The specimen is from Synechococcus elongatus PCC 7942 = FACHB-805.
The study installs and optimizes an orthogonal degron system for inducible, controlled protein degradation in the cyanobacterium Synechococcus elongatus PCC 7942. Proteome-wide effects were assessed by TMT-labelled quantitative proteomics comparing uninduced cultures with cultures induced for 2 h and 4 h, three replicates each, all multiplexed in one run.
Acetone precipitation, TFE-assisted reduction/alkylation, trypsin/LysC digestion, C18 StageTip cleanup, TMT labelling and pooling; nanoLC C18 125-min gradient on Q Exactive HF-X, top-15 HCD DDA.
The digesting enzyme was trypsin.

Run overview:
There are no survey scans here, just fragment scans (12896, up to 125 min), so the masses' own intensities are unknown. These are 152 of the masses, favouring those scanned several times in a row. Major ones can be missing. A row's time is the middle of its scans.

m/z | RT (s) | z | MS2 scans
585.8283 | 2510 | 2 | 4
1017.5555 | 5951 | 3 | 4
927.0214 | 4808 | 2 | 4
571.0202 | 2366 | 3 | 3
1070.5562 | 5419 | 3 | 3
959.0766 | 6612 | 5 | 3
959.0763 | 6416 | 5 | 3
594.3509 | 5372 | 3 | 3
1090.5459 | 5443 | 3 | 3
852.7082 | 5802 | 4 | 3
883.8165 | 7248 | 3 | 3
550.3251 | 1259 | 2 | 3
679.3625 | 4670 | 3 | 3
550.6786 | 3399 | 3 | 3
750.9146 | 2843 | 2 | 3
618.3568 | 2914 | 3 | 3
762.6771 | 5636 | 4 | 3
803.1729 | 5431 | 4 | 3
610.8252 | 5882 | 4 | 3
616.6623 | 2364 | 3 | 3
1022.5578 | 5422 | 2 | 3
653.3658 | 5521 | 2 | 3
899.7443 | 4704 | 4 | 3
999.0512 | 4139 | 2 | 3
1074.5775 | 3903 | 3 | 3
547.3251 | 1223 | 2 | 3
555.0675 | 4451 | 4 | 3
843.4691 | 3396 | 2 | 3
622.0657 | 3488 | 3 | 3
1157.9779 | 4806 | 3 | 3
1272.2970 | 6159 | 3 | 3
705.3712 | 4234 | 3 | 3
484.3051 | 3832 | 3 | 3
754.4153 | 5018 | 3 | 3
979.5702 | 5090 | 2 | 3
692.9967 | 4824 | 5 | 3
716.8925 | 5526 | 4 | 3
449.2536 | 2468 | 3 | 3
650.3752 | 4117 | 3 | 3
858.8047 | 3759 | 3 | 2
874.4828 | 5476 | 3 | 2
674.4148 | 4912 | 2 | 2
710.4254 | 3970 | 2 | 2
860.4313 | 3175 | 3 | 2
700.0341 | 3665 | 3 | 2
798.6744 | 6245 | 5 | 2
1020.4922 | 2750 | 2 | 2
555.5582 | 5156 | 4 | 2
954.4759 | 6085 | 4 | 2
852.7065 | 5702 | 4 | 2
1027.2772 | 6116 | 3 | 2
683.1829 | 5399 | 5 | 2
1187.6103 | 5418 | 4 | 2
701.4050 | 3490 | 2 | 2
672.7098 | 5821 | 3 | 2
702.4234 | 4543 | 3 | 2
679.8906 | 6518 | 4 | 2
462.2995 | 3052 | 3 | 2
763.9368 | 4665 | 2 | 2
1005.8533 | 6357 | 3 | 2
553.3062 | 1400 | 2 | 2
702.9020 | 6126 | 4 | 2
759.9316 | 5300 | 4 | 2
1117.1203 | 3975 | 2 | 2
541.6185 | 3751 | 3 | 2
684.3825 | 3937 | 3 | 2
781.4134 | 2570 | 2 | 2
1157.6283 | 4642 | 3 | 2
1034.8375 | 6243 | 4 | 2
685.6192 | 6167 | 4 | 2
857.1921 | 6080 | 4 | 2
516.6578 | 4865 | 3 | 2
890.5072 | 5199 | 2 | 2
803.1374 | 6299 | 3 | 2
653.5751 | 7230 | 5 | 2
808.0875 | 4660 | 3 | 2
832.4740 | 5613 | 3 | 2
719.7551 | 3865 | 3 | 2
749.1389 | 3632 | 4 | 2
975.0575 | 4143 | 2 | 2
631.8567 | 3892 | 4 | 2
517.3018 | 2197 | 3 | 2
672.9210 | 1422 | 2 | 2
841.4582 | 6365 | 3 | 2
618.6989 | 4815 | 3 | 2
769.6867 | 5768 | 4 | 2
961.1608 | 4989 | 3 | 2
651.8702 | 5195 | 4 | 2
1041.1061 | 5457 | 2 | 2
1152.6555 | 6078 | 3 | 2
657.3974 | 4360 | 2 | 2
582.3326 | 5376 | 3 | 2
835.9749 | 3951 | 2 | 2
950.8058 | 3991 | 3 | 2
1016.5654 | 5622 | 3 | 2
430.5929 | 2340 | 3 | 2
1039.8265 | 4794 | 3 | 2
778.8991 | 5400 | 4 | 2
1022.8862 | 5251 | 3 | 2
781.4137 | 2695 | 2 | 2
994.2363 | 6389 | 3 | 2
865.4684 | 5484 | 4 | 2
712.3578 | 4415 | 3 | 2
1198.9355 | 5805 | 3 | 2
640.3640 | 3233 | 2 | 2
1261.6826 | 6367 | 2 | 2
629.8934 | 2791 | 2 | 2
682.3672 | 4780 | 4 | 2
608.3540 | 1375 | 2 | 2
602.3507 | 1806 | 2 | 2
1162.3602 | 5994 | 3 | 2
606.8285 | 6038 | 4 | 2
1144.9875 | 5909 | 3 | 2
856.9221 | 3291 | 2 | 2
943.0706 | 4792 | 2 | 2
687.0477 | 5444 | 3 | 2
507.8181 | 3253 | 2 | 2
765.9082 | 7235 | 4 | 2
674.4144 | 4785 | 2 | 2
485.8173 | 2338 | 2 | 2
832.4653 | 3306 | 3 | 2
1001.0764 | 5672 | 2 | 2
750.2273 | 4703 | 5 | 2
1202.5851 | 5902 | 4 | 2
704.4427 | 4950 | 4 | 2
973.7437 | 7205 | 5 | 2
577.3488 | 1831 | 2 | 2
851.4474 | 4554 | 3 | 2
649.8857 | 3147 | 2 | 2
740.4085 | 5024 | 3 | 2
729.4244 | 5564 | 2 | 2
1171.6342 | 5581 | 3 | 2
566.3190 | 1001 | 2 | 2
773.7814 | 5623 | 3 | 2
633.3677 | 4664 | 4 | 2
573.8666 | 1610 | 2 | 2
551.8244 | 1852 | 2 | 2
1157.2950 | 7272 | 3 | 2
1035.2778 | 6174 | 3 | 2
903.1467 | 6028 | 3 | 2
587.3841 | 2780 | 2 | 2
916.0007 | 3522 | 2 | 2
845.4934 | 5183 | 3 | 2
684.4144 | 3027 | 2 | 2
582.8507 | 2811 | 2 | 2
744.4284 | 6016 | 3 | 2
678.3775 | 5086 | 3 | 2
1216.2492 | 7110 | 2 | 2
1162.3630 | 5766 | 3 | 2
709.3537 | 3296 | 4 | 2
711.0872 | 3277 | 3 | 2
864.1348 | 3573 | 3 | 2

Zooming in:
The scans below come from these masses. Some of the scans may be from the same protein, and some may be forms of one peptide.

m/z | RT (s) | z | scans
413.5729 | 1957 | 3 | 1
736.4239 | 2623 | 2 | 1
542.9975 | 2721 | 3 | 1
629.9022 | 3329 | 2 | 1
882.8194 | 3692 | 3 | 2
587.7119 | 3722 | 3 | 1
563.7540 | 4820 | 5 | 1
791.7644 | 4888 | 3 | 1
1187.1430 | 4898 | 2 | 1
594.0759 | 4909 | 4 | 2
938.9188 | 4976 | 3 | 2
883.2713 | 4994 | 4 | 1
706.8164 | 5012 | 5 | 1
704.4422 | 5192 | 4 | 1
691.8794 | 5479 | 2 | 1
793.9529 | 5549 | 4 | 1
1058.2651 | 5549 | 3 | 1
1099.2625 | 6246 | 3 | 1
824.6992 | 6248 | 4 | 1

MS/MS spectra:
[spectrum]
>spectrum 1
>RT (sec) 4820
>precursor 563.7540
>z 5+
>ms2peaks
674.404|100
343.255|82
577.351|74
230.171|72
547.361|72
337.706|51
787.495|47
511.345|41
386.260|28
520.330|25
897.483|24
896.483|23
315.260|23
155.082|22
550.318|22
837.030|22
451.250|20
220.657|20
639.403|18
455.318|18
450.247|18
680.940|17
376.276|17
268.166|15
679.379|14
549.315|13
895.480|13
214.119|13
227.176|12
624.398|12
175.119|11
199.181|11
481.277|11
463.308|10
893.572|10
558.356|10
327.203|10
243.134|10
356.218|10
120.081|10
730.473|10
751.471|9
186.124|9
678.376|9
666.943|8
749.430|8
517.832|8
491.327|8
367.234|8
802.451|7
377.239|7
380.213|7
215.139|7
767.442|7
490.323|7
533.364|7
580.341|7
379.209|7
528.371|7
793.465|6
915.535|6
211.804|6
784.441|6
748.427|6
Peak annotations: y1 = 376.276; y2 = 463.308; y3 = 520.330; y4 = 577.351; y5 = 674.404; y5(2+) = 337.706; y6 = 787.495; b1 = 343.255; b3 = 511.345; b4 = 639.403; b6(2+) = 547.361; b8(2+) = 624.398; b9(2+) = 680.940; b10(2+) = 730.473; b12(2+) = 837.030; b13(2+) = 893.572; a1 = 315.260; int. PG = 155.082; int. VN-CO = 186.124; int. LI-CO = 199.181; int. VN = 214.119; int. IE-CO = 215.139; int. LI = 227.176; int. IE = 243.134; int. PGL = 268.166; int. LVN = 327.203; int. LIE = 356.218; int. PGLV = 367.234; int. PK[+229.1629] = 455.318; int. PGLVN = 481.277; int. PAQPK[+229.1629] = 751.471; intact tag = 230.171
Putative IDs: {"[+229.1629]-IPAQPK[+229.1629]PGLVNVLIEIPGGSK[+229.1629]": "99%"}

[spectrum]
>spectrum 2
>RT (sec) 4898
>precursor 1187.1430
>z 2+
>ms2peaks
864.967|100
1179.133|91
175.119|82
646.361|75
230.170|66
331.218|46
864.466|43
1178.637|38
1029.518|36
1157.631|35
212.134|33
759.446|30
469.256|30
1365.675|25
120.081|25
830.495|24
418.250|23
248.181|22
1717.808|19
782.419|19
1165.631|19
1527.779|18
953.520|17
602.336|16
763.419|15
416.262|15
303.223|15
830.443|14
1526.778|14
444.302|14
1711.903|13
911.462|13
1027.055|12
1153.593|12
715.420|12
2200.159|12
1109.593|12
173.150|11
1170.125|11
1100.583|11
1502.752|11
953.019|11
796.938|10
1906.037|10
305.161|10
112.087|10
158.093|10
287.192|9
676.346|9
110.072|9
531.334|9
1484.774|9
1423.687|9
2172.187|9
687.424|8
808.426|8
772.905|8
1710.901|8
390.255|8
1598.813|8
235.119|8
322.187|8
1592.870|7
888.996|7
Peak annotations: y1 = 175.119; y2 = 322.187; y3 = 469.256; y6 = 782.419; y7 = 911.462; y9 = 1153.593; y14(2+) = 864.466; b1 = 331.218; b2 = 444.302; b3 = 531.334; b4 = 646.361; b5 = 759.446; b15(2+) = 953.019; y1-NH3 = 158.093; y2-NH3 = 305.161; y12-NH3 = 1526.778; y14-NH3 = 1710.901; b9-NH3(2+) = 602.336; a1 = 303.223; precursor-NH3(2+) = 1178.637; int. PH = 235.119; imm H = 110.072; imm R-NH3 = 112.087; imm F = 120.081; intact tag = 230.170; b15(2+) isotope = 953.520; precursor-NH3(2+) isotope = 1179.133; y12-NH3 isotope = 1527.779; y14-NH3 isotope = 1711.903
Putative IDs: {"[+229.1629]-TLSDLAPHRLEEIAEFFR": "99%"}
Probably mixed in: [+229.1629]-TSPSLNGSNSLVDAIRPETEAVSQAEMEAAVR (3+), giving y4 = 416.262; b2 = 418.250; y6 = 676.346; b5 = 715.420; y16 = 1717.808

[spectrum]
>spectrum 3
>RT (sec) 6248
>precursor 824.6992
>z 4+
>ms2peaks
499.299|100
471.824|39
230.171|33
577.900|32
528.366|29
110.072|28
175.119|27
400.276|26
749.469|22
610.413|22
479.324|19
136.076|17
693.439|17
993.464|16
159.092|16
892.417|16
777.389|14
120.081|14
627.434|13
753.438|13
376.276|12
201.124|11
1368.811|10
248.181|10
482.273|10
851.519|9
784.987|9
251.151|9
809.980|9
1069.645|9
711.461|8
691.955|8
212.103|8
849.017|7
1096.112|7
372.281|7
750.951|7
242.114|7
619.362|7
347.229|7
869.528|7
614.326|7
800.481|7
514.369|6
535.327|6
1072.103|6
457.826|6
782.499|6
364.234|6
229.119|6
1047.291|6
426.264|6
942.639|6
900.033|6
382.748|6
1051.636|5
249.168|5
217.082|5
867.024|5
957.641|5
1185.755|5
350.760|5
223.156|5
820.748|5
Peak annotations: y1 = 175.119; y4 = 499.299; y5 = 614.326; y6 = 777.389; y7 = 892.417; y8 = 993.464; b2 = 400.276; b4 = 610.413; b5 = 711.461; b6 = 782.499; b7 = 869.528; b9 = 1069.645; b11 = 1368.811; b12(2+) = 753.438; b13(2+) = 809.980; y4-NH3 = 482.273; b7-H2O = 851.519; b9-H2O = 1051.636; a2 = 372.281; int. VT = 201.124; int. PN = 212.103; int. TD = 217.082; int. LH-CO = 223.156; int. DL = 229.119; int. LH = 251.151; int. LHL = 364.234; imm H = 110.072; imm Y = 136.076; imm W = 159.092; intact tag = 230.171
Putative IDs: {"[+229.1629]-GLPITASVTWLHLLGNTADLTDYDPNLR": "99%"}

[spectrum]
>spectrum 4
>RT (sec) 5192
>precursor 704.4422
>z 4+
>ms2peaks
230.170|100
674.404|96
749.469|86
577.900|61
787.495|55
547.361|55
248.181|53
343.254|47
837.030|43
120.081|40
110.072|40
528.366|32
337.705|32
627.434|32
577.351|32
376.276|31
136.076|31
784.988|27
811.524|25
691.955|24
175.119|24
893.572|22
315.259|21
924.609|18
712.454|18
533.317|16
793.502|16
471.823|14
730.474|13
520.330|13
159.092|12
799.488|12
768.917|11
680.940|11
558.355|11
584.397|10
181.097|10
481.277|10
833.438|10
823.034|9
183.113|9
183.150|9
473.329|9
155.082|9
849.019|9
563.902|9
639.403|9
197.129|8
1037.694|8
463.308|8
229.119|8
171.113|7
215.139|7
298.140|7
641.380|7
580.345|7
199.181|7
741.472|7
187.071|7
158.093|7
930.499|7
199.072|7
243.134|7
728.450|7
Same neutral mass as scan 1, at another charge, but 6 min later. Shared peaks include scan 1's b13(2+), y1, y2, y3, y4, y5, y5(2+) and y6.
Peak annotations: y1 = 376.276; y2 = 463.308; y3 = 520.330; y4 = 577.351; y5 = 674.404; y5(2+) = 337.705; y6 = 787.495; b1 = 343.254; b4 = 639.403; b6(2+) = 547.361; b9(2+) = 680.940; b10(2+) = 730.474; b12(2+) = 837.030; b13(2+) = 893.572; a1 = 315.259; int. PGLVN = 481.277; int. PGLVNV = 580.345; intact tag = 230.170
Putative IDs: {"[+229.1629]-IPAQPK[+229.1629]PGLVNVLIEIPGGSK[+229.1629]": "99%"}

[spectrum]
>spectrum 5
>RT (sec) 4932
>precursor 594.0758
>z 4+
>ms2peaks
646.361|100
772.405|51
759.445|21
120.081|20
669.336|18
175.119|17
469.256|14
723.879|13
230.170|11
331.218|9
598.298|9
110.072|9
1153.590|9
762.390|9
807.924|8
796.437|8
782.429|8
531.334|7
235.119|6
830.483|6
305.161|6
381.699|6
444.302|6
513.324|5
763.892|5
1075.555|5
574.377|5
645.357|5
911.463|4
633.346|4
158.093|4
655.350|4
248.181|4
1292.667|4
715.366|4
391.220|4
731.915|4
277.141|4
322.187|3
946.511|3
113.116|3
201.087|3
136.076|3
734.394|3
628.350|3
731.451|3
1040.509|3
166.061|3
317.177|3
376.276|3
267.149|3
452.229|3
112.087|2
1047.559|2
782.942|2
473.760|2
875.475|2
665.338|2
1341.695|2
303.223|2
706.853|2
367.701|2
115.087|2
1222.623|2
Same neutral mass as scan 2, at another charge. The peaks in common include that scan's b3, b4, b5, y1, y2, y3, y7 and y9.
Peak annotations: y1 = 175.119; y2 = 322.187; y3 = 469.256; y4 = 598.298; y5 = 669.336; y7 = 911.463; y8 = 1040.509; y9 = 1153.590; y10(2+) = 655.350; y11(2+) = 723.879; y12(2+) = 772.405; y13(2+) = 807.924; b1 = 331.218; b2 = 444.302; b3 = 531.334; b4 = 646.361; b5 = 759.445; b6 = 830.483; b11(2+) = 731.915; b12(2+) = 796.437; y1-NH3 = 158.093; y2-NH3 = 305.161; y3-NH3 = 452.229; y10-NH3 = 1292.667; y11-NH3(2+) = 715.366; y12-NH3(2+) = 763.892; b3-H2O = 513.324; b4-H2O = 628.350; a1 = 303.223; a5 = 731.451; int. AE = 201.087; int. PH = 235.119; int. PHR = 391.220; int. PHRLE = 633.346; int. PHRLEE = 762.390; imm H = 110.072; imm R-NH3 = 112.087; imm F = 120.081; intact tag = 230.170
Putative IDs: {"[+229.1629]-TLSDLAPHRLEEIAEFFR": "99%"}

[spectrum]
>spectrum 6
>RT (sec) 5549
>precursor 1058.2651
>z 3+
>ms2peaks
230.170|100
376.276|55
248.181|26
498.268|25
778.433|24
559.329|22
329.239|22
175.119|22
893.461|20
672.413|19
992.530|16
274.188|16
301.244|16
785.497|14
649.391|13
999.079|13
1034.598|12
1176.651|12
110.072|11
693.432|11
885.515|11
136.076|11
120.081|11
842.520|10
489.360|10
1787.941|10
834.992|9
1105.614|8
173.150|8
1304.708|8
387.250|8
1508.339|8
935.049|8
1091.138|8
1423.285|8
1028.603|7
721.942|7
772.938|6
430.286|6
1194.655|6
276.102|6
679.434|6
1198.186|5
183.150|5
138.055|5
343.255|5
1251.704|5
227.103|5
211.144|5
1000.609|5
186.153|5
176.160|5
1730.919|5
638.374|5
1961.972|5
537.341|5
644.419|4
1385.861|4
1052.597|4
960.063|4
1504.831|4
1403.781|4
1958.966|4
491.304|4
Peak annotations: y1 = 376.276; y2 = 489.360; y3 = 649.391; y4 = 778.433; y5 = 893.461; y6 = 992.530; y7 = 1105.614; y8 = 1176.651; y9 = 1304.708; y10 = 1403.781; y11 = 1504.831; y13 = 1730.919; y14 = 1787.941; y17(2+) = 1194.655; b1 = 329.239; b2 = 430.286; b3 = 559.329; b4 = 672.413; b5 = 785.497; b6 = 842.520; b7 = 1028.603; b8 = 1385.861; b8(2+) = 693.432; b9(2+) = 721.942; b11(2+) = 834.992; b12(2+) = 885.515; b13(2+) = 935.049; b14(2+) = 999.079; b15(2+) = 1034.598; b16(2+) = 1091.138; b18(2+) = 1198.186; a1 = 301.244; a4 = 644.419; a7 = 1000.609; precursor-NH3(3+) = 1052.597; int. PE = 227.103; intact tag = 230.170
Putative IDs: {"[+229.1629]-VTEILGWK[+229.1629]GPETVQALVDEC[+57.0215]IK[+229.1629]": "99%"}

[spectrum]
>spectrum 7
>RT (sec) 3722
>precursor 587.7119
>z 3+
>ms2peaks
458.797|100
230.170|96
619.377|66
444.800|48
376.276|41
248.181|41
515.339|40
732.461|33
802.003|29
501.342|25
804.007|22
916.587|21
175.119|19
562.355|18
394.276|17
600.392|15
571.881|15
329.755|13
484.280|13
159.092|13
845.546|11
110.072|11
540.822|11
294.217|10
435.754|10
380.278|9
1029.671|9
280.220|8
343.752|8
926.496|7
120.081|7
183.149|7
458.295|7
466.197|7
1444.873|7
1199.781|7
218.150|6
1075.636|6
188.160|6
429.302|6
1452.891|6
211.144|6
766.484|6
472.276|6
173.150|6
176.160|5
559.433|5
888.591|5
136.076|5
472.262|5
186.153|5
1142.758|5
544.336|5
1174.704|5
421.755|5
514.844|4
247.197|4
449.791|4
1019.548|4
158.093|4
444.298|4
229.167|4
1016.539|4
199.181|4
Peak annotations: y1 = 376.276; y2 = 562.355; y3 = 619.377; y4 = 732.461; y5 = 845.546; y7 = 1075.636; y8 = 1174.704; b1(2+) = 294.217; b2(2+) = 343.752; b3(2+) = 394.276; b4 = 916.587; b4(2+) = 458.797; b5 = 1029.671; b5(2+) = 515.339; b6 = 1142.758; b6(2+) = 571.881; b7 = 1199.781; b7(2+) = 600.392; b4-H2O(2+) = 449.791; a1 = 559.433; a4 = 888.591; imm W = 159.092; intact tag = 230.170
Putative IDs: {"[+229.1629]-K[+229.1629]VTEILGWK[+229.1629]": "99%"}

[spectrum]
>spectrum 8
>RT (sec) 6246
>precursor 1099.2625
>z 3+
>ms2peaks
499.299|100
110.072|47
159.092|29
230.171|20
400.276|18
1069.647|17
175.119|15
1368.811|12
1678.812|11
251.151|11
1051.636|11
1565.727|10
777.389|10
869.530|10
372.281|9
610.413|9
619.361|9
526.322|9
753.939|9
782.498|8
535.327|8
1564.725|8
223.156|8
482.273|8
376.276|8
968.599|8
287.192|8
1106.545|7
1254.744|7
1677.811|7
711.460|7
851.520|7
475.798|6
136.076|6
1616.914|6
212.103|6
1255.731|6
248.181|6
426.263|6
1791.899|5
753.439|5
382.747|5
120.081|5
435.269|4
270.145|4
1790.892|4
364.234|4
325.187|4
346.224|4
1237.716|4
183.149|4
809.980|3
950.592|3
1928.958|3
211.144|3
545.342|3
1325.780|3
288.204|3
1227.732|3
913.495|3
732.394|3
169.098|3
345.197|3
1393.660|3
Same neutral mass as scan 3, at another charge and at about the same time. Shared peaks include that scan's b7, b9, b11, b12(2+), b13(2+), y1, y4 and y6.
Peak annotations: y1 = 175.119; y2 = 288.204; y4 = 499.299; y6 = 777.389; y9 = 1106.545; y12 = 1393.660; y14 = 1564.725; y15 = 1677.811; y16 = 1790.892; b1 = 287.192; b2 = 400.276; b4 = 610.413; b5 = 711.460; b6 = 782.498; b7 = 869.530; b8 = 968.599; b9 = 1069.647; b10 = 1255.731; b11 = 1368.811; b12(2+) = 753.439; b13(2+) = 809.980; y4-NH3 = 482.273; b7-H2O = 851.520; b8-H2O = 950.592; b9-H2O = 1051.636; b10-H2O = 1237.716; a2 = 372.281; a10 = 1227.732; int. LP-CO = 183.149; int. LP = 211.144; int. PN = 212.103; int. LH-CO = 223.156; int. LH = 251.151; int. PNL = 325.187; int. LHL = 364.234; imm H = 110.072; imm Y = 136.076; imm W = 159.092; intact tag = 230.171; b12(2+) isotope = 753.939; y14 isotope = 1565.727; y15 isotope = 1678.812; y16 isotope = 1791.899
Putative IDs: {"[+229.1629]-GLPITASVTWLHLLGNTADLTDYDPNLR": "99%"}

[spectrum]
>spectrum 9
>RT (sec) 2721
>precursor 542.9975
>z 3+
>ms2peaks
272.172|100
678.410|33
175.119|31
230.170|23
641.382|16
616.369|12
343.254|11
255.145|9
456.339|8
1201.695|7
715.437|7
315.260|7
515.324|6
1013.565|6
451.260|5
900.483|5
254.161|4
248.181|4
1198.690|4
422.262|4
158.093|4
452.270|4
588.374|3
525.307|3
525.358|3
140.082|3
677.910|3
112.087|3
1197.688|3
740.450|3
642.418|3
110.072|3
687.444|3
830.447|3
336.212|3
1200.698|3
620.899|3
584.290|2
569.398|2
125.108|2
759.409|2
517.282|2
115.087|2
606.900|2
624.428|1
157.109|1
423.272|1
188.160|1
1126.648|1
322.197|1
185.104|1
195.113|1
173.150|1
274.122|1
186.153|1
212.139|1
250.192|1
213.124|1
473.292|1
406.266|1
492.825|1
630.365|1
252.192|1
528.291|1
Peak annotations: y1 = 175.119; y2 = 272.172; b1 = 343.254; b2 = 456.339; b3 = 616.369; b4 = 715.437; b7(2+) = 620.899; b8(2+) = 678.410; y1-H2O = 157.109; y1-NH3 = 158.093; y2-H2O = 254.161; y2-NH3 = 255.145; a1 = 315.260; a3 = 588.374; a4 = 687.444; int. LC[+57.0215] = 274.122; int. K[+229.1629]D = 473.292; int. PAK[+229.1629]D = 641.382; imm R-NH3 = 112.087; intact tag = 230.170
Putative IDs: {"[+229.1629]-LLC[+57.0215]VPAK[+229.1629]DPR": "99%"}

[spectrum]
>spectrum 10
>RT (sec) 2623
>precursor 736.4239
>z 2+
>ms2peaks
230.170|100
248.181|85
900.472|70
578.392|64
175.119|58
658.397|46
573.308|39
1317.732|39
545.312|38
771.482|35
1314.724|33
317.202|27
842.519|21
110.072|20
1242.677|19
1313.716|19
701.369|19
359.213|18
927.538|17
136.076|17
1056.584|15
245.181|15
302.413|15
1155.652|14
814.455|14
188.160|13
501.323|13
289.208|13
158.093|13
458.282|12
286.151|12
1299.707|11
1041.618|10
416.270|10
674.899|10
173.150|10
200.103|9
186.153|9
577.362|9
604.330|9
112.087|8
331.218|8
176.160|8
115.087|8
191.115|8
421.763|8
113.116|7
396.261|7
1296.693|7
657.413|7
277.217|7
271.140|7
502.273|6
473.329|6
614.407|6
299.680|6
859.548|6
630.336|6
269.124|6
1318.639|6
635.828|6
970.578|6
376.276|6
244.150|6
Peak annotations: y1 = 175.119; y4 = 502.273; y5 = 630.336; y6 = 701.369; y7 = 814.455; y8 = 927.538; y9 = 1056.584; y10 = 1155.652; b1 = 317.202; b2 = 416.270; b3 = 545.312; b4 = 658.397; b5 = 771.482; b6 = 842.519; b7 = 970.578; b8 = 1041.618; y1-NH3 = 158.093; y2-NH3 = 286.151; a1 = 289.208; int. AQA = 271.140; imm R-NH3 = 112.087; intact tag = 230.170
Putative IDs: {"[+229.1629]-SVELIAQAQQR": "99%"}

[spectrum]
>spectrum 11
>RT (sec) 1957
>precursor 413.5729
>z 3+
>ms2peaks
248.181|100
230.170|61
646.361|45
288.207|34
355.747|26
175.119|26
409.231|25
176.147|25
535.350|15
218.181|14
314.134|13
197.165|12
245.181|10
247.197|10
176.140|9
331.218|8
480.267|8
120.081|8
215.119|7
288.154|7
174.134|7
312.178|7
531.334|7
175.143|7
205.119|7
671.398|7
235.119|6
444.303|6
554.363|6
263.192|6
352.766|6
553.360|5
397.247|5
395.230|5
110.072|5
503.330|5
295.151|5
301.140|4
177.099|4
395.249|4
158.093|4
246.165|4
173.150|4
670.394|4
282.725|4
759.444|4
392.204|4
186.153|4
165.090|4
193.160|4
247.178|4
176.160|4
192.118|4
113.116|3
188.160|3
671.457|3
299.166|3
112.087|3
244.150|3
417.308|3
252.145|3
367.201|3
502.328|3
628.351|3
Compared with scan 2, this peptide measures about 1134.57 Da lighter. Shared peaks include scan 2's b1, b2, b3, b4, b5 and y1.
Peak annotations: y1 = 175.119; y2 = 312.178; y3 = 409.231; y3(2+) = 205.119; y4 = 480.267; b1 = 331.218; b2 = 444.303; b3 = 531.334; b4 = 646.361; b5 = 759.444; y1-NH3 = 158.093; y2-NH3 = 295.151; y3-NH3 = 392.204; b4-H2O = 628.351; imm H = 110.072; imm R-NH3 = 112.087; intact tag = 230.170
Putative IDs: {"[+229.1629]-TLSDLAPHR": "99%"}

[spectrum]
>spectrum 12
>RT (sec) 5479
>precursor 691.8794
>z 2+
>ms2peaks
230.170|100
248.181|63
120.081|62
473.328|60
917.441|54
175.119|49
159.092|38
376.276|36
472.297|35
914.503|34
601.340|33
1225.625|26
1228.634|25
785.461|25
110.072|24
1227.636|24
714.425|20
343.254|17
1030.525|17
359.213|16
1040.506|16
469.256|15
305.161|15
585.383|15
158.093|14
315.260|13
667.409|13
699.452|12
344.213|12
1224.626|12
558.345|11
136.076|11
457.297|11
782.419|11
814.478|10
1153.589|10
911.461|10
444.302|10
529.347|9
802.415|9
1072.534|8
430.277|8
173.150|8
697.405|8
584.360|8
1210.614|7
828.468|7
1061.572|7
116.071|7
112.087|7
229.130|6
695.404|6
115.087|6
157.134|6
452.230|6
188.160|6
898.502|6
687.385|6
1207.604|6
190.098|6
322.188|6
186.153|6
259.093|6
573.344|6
Compared with scan 2, this peptide measures about 990.53 Da lighter. Recurring here: that scan's y1, y2, y3, y6 and y7.
Peak annotations: y1 = 175.119; y2 = 322.188; y3 = 469.256; y6 = 782.419; y7 = 911.461; y8 = 1040.506; b1 = 343.254; b2 = 472.297; b3 = 601.340; b4 = 714.425; b5 = 785.461; b6 = 914.503; b7 = 1061.572; y1-NH3 = 158.093; y2-NH3 = 305.161; y3-NH3 = 452.230; a1 = 315.260; a2 = 444.302; a3 = 573.344; imm R-NH3 = 112.087; imm F = 120.081; intact tag = 230.170
Putative IDs: {"[+229.1629]-LEEIAEFFR": "99%"}

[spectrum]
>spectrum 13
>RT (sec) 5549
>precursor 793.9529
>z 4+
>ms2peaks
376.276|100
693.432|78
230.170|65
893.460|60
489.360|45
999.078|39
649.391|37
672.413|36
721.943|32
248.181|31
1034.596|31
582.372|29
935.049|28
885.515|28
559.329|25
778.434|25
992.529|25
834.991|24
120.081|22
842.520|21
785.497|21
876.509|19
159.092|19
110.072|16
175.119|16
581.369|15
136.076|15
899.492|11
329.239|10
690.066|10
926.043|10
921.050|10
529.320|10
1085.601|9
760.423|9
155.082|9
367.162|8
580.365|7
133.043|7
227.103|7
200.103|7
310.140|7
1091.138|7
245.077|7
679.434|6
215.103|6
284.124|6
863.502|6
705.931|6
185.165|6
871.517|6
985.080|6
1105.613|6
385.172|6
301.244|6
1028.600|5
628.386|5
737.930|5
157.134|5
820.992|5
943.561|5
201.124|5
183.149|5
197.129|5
The same neutral mass as scan 6, in a different charge state and at about the same time. Shared peaks include scan 6's b16(2+), y1, y2, y3, y4, y5, y6 and y7.
Peak annotations: y1 = 376.276; y2 = 489.360; y3 = 649.391; y4 = 778.434; y5 = 893.460; y6 = 992.529; y7 = 1105.613; b1 = 329.239; b3 = 559.329; b4 = 672.413; b5 = 785.497; b6 = 842.520; b7 = 1028.600; b8(2+) = 693.432; b9(2+) = 721.943; b11(2+) = 834.991; b12(2+) = 885.515; b13(2+) = 935.049; b14(2+) = 999.078; b15(2+) = 1034.596; b16(2+) = 1091.138; y4-H2O = 760.423; b12-H2O(2+) = 876.509; b13-H2O(2+) = 926.043; a1 = 301.244; int. GP = 155.082; int. QA = 200.103; int. TV = 201.124; int. VD = 215.103; int. PE = 227.103; int. DE = 245.077; int. GPE = 284.124; int. GPET = 385.172; imm C(cam) = 133.043; imm W = 159.092; intact tag = 230.170
Putative IDs: {"[+229.1629]-VTEILGWK[+229.1629]GPETVQALVDEC[+57.0215]IK[+229.1629]": "99%"}

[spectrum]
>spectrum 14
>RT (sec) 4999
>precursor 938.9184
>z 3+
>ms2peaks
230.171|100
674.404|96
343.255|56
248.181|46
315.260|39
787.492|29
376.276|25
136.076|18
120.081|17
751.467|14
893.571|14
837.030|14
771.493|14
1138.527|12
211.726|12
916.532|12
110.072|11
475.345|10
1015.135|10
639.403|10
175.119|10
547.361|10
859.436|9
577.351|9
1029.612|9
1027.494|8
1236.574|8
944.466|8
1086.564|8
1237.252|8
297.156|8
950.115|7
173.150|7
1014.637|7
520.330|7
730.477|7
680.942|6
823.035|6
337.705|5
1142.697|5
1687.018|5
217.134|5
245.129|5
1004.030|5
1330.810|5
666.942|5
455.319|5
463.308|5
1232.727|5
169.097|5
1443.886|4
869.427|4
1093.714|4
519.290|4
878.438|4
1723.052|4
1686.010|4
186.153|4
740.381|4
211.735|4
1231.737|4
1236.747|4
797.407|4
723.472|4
Same neutral mass as scan 1, in a different charge state, but 3 min later. Recurring here: that scan's b13(2+), y1, y2, y3, y4, y5, y5(2+) and y6.
Peak annotations: y1 = 376.276; y2 = 463.308; y3 = 520.330; y4 = 577.351; y5 = 674.404; y5(2+) = 337.705; y6 = 787.492; y7 = 916.532; y8 = 1029.612; y9 = 1142.697; y20(2+) = 1236.747; b1 = 343.255; b4 = 639.403; b6 = 1093.714; b6(2+) = 547.361; b9(2+) = 680.942; b10(2+) = 730.477; b12(2+) = 837.030; b13(2+) = 893.571; b14(2+) = 950.115; b15(2+) = 1014.637; a1 = 315.260; int. PA = 169.097; int. PAQ = 297.156; int. PK[+229.1629] = 455.319; int. PAQPK[+229.1629] = 751.467; intact tag = 230.171; b15(2+) isotope = 1015.135; y20(2+) isotope = 1237.252
Putative IDs: {"[+229.1629]-IPAQPK[+229.1629]PGLVNVLIEIPGGSK[+229.1629]": "99%"}

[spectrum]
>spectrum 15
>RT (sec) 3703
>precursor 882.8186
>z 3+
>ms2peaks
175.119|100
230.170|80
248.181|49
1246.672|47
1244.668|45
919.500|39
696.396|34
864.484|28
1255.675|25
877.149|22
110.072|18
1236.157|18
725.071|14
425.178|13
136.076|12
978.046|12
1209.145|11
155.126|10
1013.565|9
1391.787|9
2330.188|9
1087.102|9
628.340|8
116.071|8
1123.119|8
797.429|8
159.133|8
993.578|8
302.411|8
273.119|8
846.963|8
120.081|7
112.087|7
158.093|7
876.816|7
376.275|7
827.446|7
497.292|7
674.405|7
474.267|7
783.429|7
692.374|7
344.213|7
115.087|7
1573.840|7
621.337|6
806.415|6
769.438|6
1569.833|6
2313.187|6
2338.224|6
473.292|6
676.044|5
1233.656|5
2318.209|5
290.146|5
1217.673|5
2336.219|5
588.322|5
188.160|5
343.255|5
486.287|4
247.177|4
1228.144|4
Peak annotations: y1 = 175.119; y2 = 290.146; y4 = 474.267; y5 = 621.337; y6 = 692.374; y7 = 806.415; y8 = 919.500; y10 = 1391.787; y10(2+) = 696.396; y12(2+) = 827.446; b1 = 344.213; b4 = 993.578; b4(2+) = 497.292; b6 = 1255.675; b6(2+) = 628.340; b8(2+) = 864.484; b10(2+) = 978.046; b11(2+) = 1013.565; b12(2+) = 1087.102; y1-NH3 = 158.093; y2-NH3 = 273.119; precursor-H2O(3+) = 876.816; precursor-NH3(3+) = 877.149; int. DK[+229.1629] = 473.292; int. DK[+229.1629]D = 588.322; imm R-NH3 = 112.087; imm F = 120.081; imm Y = 136.076; intact tag = 230.170
Putative IDs: {"[+229.1629]-NK[+229.1629]YEFDK[+229.1629]DLNAFALDR": "99%"}

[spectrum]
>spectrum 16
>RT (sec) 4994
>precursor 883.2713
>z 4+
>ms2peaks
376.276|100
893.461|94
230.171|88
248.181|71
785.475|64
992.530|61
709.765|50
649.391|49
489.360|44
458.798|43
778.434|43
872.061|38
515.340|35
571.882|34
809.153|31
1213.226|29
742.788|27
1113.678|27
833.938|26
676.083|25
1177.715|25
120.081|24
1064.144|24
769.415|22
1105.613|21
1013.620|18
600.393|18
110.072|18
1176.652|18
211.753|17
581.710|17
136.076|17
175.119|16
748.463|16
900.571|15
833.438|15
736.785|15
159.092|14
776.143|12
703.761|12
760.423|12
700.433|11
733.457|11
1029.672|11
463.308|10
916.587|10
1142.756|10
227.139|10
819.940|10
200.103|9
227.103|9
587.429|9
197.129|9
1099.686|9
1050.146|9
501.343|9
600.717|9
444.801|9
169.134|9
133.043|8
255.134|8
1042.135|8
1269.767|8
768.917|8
Compared with scan 13, the neutral mass is about 357.27 Da heavier. Shared peaks include that scan's y1, y2, y3, y4, y5, y6 and y7. Shifted by that mass, divided by the ion's charge: that scan's b3 to 916.587 (b4 here), b4 to 1029.672 (b5 here), b5 to 1142.756 (b6 here), b8(2+) to 872.061 (b9(2+) here), b9(2+) to 900.571 (b10(2+) here).
Peak annotations: y1 = 376.276; y2 = 489.360; y3 = 649.391; y4 = 778.434; y5 = 893.461; y6 = 992.530; y7 = 1105.613; y8 = 1176.652; b1 = 587.429; b4 = 916.587; b4(2+) = 458.798; b5 = 1029.672; b5(2+) = 515.340; b6 = 1142.756; b6(2+) = 571.882; b7(2+) = 600.393; b9(2+) = 872.061; b9(3+) = 581.710; b10(2+) = 900.571; b10(3+) = 600.717; b12(2+) = 1013.620; b12(3+) = 676.083; b13(2+) = 1064.144; b13(3+) = 709.765; b14(2+) = 1113.678; b14(3+) = 742.788; b15(2+) = 1177.715; b15(3+) = 785.475; b16(2+) = 1213.226; b16(3+) = 809.153; b17(2+) = 1269.767; y4-H2O = 760.423; int. QA = 200.103; int. PE = 227.103; imm C(cam) = 133.043; imm W = 159.092; intact tag = 230.171
Putative IDs: {"[+229.1629]-K[+229.1629]VTEILGWK[+229.1629]GPETVQALVDEC[+57.0215]IK[+229.1629]": "99%"}

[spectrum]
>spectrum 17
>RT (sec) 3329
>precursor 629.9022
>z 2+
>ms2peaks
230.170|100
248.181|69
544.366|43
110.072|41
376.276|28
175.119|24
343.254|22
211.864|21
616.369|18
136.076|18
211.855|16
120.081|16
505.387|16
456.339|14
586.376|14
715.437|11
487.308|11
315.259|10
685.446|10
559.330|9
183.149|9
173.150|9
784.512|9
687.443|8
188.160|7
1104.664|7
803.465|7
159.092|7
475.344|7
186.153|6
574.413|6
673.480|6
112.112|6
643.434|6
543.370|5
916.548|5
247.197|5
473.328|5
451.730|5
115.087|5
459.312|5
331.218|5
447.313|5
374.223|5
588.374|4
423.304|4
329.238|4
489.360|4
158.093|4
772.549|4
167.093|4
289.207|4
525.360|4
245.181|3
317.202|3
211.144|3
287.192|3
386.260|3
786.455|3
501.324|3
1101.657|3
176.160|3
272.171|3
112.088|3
Compared with scan 9, this peptide measures about 368.18 Da lighter. The peaks in common include that scan's b1, b2, b3 and b4.
Peak annotations: y1 = 376.276; y2 = 447.313; y3 = 544.366; y4 = 643.434; y5 = 803.465; y6 = 916.548; b1 = 343.254; b2 = 456.339; b3 = 616.369; b4 = 715.437; a1 = 315.259; a3 = 588.374; a4 = 687.443; intact tag = 230.170
Putative IDs: {"[+229.1629]-LLC[+57.0215]VPAK[+229.1629]": "99%"}
Probably mixed in: [+229.1629]-SGIVVVVK[+229.1629] (2+), giving b2 = 374.223; y2 = 475.344; b3 = 487.308; y3 = 574.413; b4 = 586.376; y4 = 673.480; b5 = 685.446; y5 = 772.549; b6 = 784.512

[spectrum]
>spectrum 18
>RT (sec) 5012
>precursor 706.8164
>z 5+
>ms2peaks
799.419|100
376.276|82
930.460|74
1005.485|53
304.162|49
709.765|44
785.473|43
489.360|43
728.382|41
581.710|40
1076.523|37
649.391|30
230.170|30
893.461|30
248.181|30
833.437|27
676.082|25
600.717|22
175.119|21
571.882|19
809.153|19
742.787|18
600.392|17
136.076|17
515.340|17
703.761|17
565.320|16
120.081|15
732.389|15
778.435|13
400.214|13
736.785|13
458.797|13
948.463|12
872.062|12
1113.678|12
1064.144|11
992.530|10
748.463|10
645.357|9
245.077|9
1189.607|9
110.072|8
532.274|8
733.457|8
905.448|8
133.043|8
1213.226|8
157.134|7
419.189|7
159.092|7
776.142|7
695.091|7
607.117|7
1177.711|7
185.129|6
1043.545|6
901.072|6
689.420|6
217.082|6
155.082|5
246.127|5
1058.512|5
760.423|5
The same neutral mass as scan 16, in a different charge state and at about the same time. Shared peaks include scan 16's b16(2+), b16(3+), y1, y2, y3, y4, y5 and y6.
Peak annotations: y1 = 376.276; y2 = 489.360; y3 = 649.391; y4 = 778.435; y5 = 893.461; y6 = 992.530; b4(2+) = 458.797; b5(2+) = 515.340; b6(2+) = 571.882; b7(2+) = 600.392; b9(2+) = 872.062; b9(3+) = 581.710; b10(3+) = 600.717; b12(3+) = 676.082; b13(2+) = 1064.144; b13(3+) = 709.765; b14(2+) = 1113.678; b14(3+) = 742.787; b15(2+) = 1177.711; b15(3+) = 785.473; b16(2+) = 1213.226; b16(3+) = 809.153; y4-H2O = 760.423; int. GP = 155.082; int. AL-CO = 157.134; int. AL = 185.129; int. DE-CO = 217.082; int. DE = 245.077; imm C(cam) = 133.043; imm W = 159.092; intact tag = 230.170
Putative IDs: {"[+229.1629]-K[+229.1629]VTEILGWK[+229.1629]GPETVQALVDEC[+57.0215]IK[+229.1629]": "99%"}
Probably mixed in: [+229.1629]-YATYAMLAGDTSILDER (3+), giving y1 = 175.119; y2 = 304.162; y3 = 419.189; y4 = 532.274; b3 = 565.320; y5 = 645.357; b4 = 728.382; y6 = 732.389; b5 = 799.419; y7 = 833.437; b6 = 930.460; y8 = 948.463; y9 = 1005.485; b7 = 1043.545; y10 = 1076.523; y11 = 1189.607

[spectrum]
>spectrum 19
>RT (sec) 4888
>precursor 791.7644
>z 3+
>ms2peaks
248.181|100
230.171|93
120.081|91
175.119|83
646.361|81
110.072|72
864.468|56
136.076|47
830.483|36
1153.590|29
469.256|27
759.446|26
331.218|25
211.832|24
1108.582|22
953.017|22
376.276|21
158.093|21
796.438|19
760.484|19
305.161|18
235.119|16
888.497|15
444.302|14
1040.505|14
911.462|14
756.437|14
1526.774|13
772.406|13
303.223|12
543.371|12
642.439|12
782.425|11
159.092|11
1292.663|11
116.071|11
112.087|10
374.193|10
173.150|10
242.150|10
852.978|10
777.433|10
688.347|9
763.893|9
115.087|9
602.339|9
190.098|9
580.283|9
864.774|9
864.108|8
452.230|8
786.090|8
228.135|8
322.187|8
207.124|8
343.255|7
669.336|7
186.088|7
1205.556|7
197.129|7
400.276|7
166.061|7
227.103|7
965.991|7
The same neutral mass as scan 2, at another charge and at about the same time. Shared peaks include scan 2's b15(2+), y1, y2, y3, y6, y7, y9 and y14(2+).
Peak annotations: y1 = 175.119; y2 = 322.187; y3 = 469.256; y5 = 669.336; y6 = 782.425; y7 = 911.462; y8 = 1040.505; y9 = 1153.590; y12(2+) = 772.406; y14(2+) = 864.468; b1 = 331.218; b2 = 444.302; b4 = 646.361; b5 = 759.446; b6 = 830.483; b12(2+) = 796.438; b13(2+) = 852.978; b14(2+) = 888.497; b15(2+) = 953.017; y1-NH3 = 158.093; y2-NH3 = 305.161; y3-NH3 = 452.230; y4-H2O = 580.283; y10-NH3 = 1292.663; y12-NH3 = 1526.774; y12-NH3(2+) = 763.893; b9-NH3(2+) = 602.339; a1 = 303.223; precursor-NH3(3+) = 786.090; int. PH-CO = 207.124; int. PH = 235.119; imm H = 110.072; imm R-NH3 = 112.087; imm F = 120.081; intact tag = 230.171
Putative IDs: {"[+229.1629]-TLSDLAPHRLEEIAEFFR": "99%"}

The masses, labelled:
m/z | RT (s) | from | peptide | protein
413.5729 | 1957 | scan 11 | [+229.1629]-TLSDLAPHR | ppa
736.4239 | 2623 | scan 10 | [+229.1629]-SVELIAQAQQR | Dihydroorotase (Q31R01)
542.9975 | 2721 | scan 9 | [+229.1629]-LLC[+57.0215]VPAK[+229.1629]DPR | ppa
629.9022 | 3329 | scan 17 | [+229.1629]-LLC[+57.0215]VPAK[+229.1629] | ppa
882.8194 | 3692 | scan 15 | [+229.1629]-NK[+229.1629]YEFDK[+229.1629]DLNAFALDR | ppa
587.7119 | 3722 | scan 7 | [+229.1629]-K[+229.1629]VTEILGWK[+229.1629] | ppa
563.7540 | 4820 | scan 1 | [+229.1629]-IPAQPK[+229.1629]PGLVNVLIEIPGGSK[+229.1629] | ppa
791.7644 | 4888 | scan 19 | [+229.1629]-TLSDLAPHRLEEIAEFFR | ppa
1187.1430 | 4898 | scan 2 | [+229.1629]-TLSDLAPHRLEEIAEFFR | ppa
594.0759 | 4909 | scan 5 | [+229.1629]-TLSDLAPHRLEEIAEFFR | ppa
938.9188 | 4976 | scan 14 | [+229.1629]-IPAQPK[+229.1629]PGLVNVLIEIPGGSK[+229.1629] | ppa
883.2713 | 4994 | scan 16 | [+229.1629]-K[+229.1629]VTEILGWK[+229.1629]GPETVQALVDEC[+57.0215]IK[+229.1629] | ppa
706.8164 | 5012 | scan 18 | [+229.1629]-K[+229.1629]VTEILGWK[+229.1629]GPETVQALVDEC[+57.0215]IK[+229.1629] | ppa
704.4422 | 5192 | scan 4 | [+229.1629]-IPAQPK[+229.1629]PGLVNVLIEIPGGSK[+229.1629] | ppa
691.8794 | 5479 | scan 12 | [+229.1629]-LEEIAEFFR | ppa
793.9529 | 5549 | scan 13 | [+229.1629]-VTEILGWK[+229.1629]GPETVQALVDEC[+57.0215]IK[+229.1629] | ppa
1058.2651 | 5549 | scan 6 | [+229.1629]-VTEILGWK[+229.1629]GPETVQALVDEC[+57.0215]IK[+229.1629] | ppa
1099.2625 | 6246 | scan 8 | [+229.1629]-GLPITASVTWLHLLGNTADLTDYDPNLR | Dihydroorotase (Q31R01)
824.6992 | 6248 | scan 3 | [+229.1629]-GLPITASVTWLHLLGNTADLTDYDPNLR | Dihydroorotase (Q31R01)

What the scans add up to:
- Scans 1, 2, 4, 5, 6, 7, 9, 11, 12, 13, 14, 15, 16, 17, 18 and 19: 10 peptides of Inorganic pyrophosphatase (ppa, Q31NF6). These scans cover residues 6-42, 104-113, 119-136 and 144-166 of its 170 residues.
- Scans 3, 8 and 10: 2 peptides of Dihydroorotase (Synpcc7942_0486, Q31R01). These scans cover residues 235-273 of its 411 residues.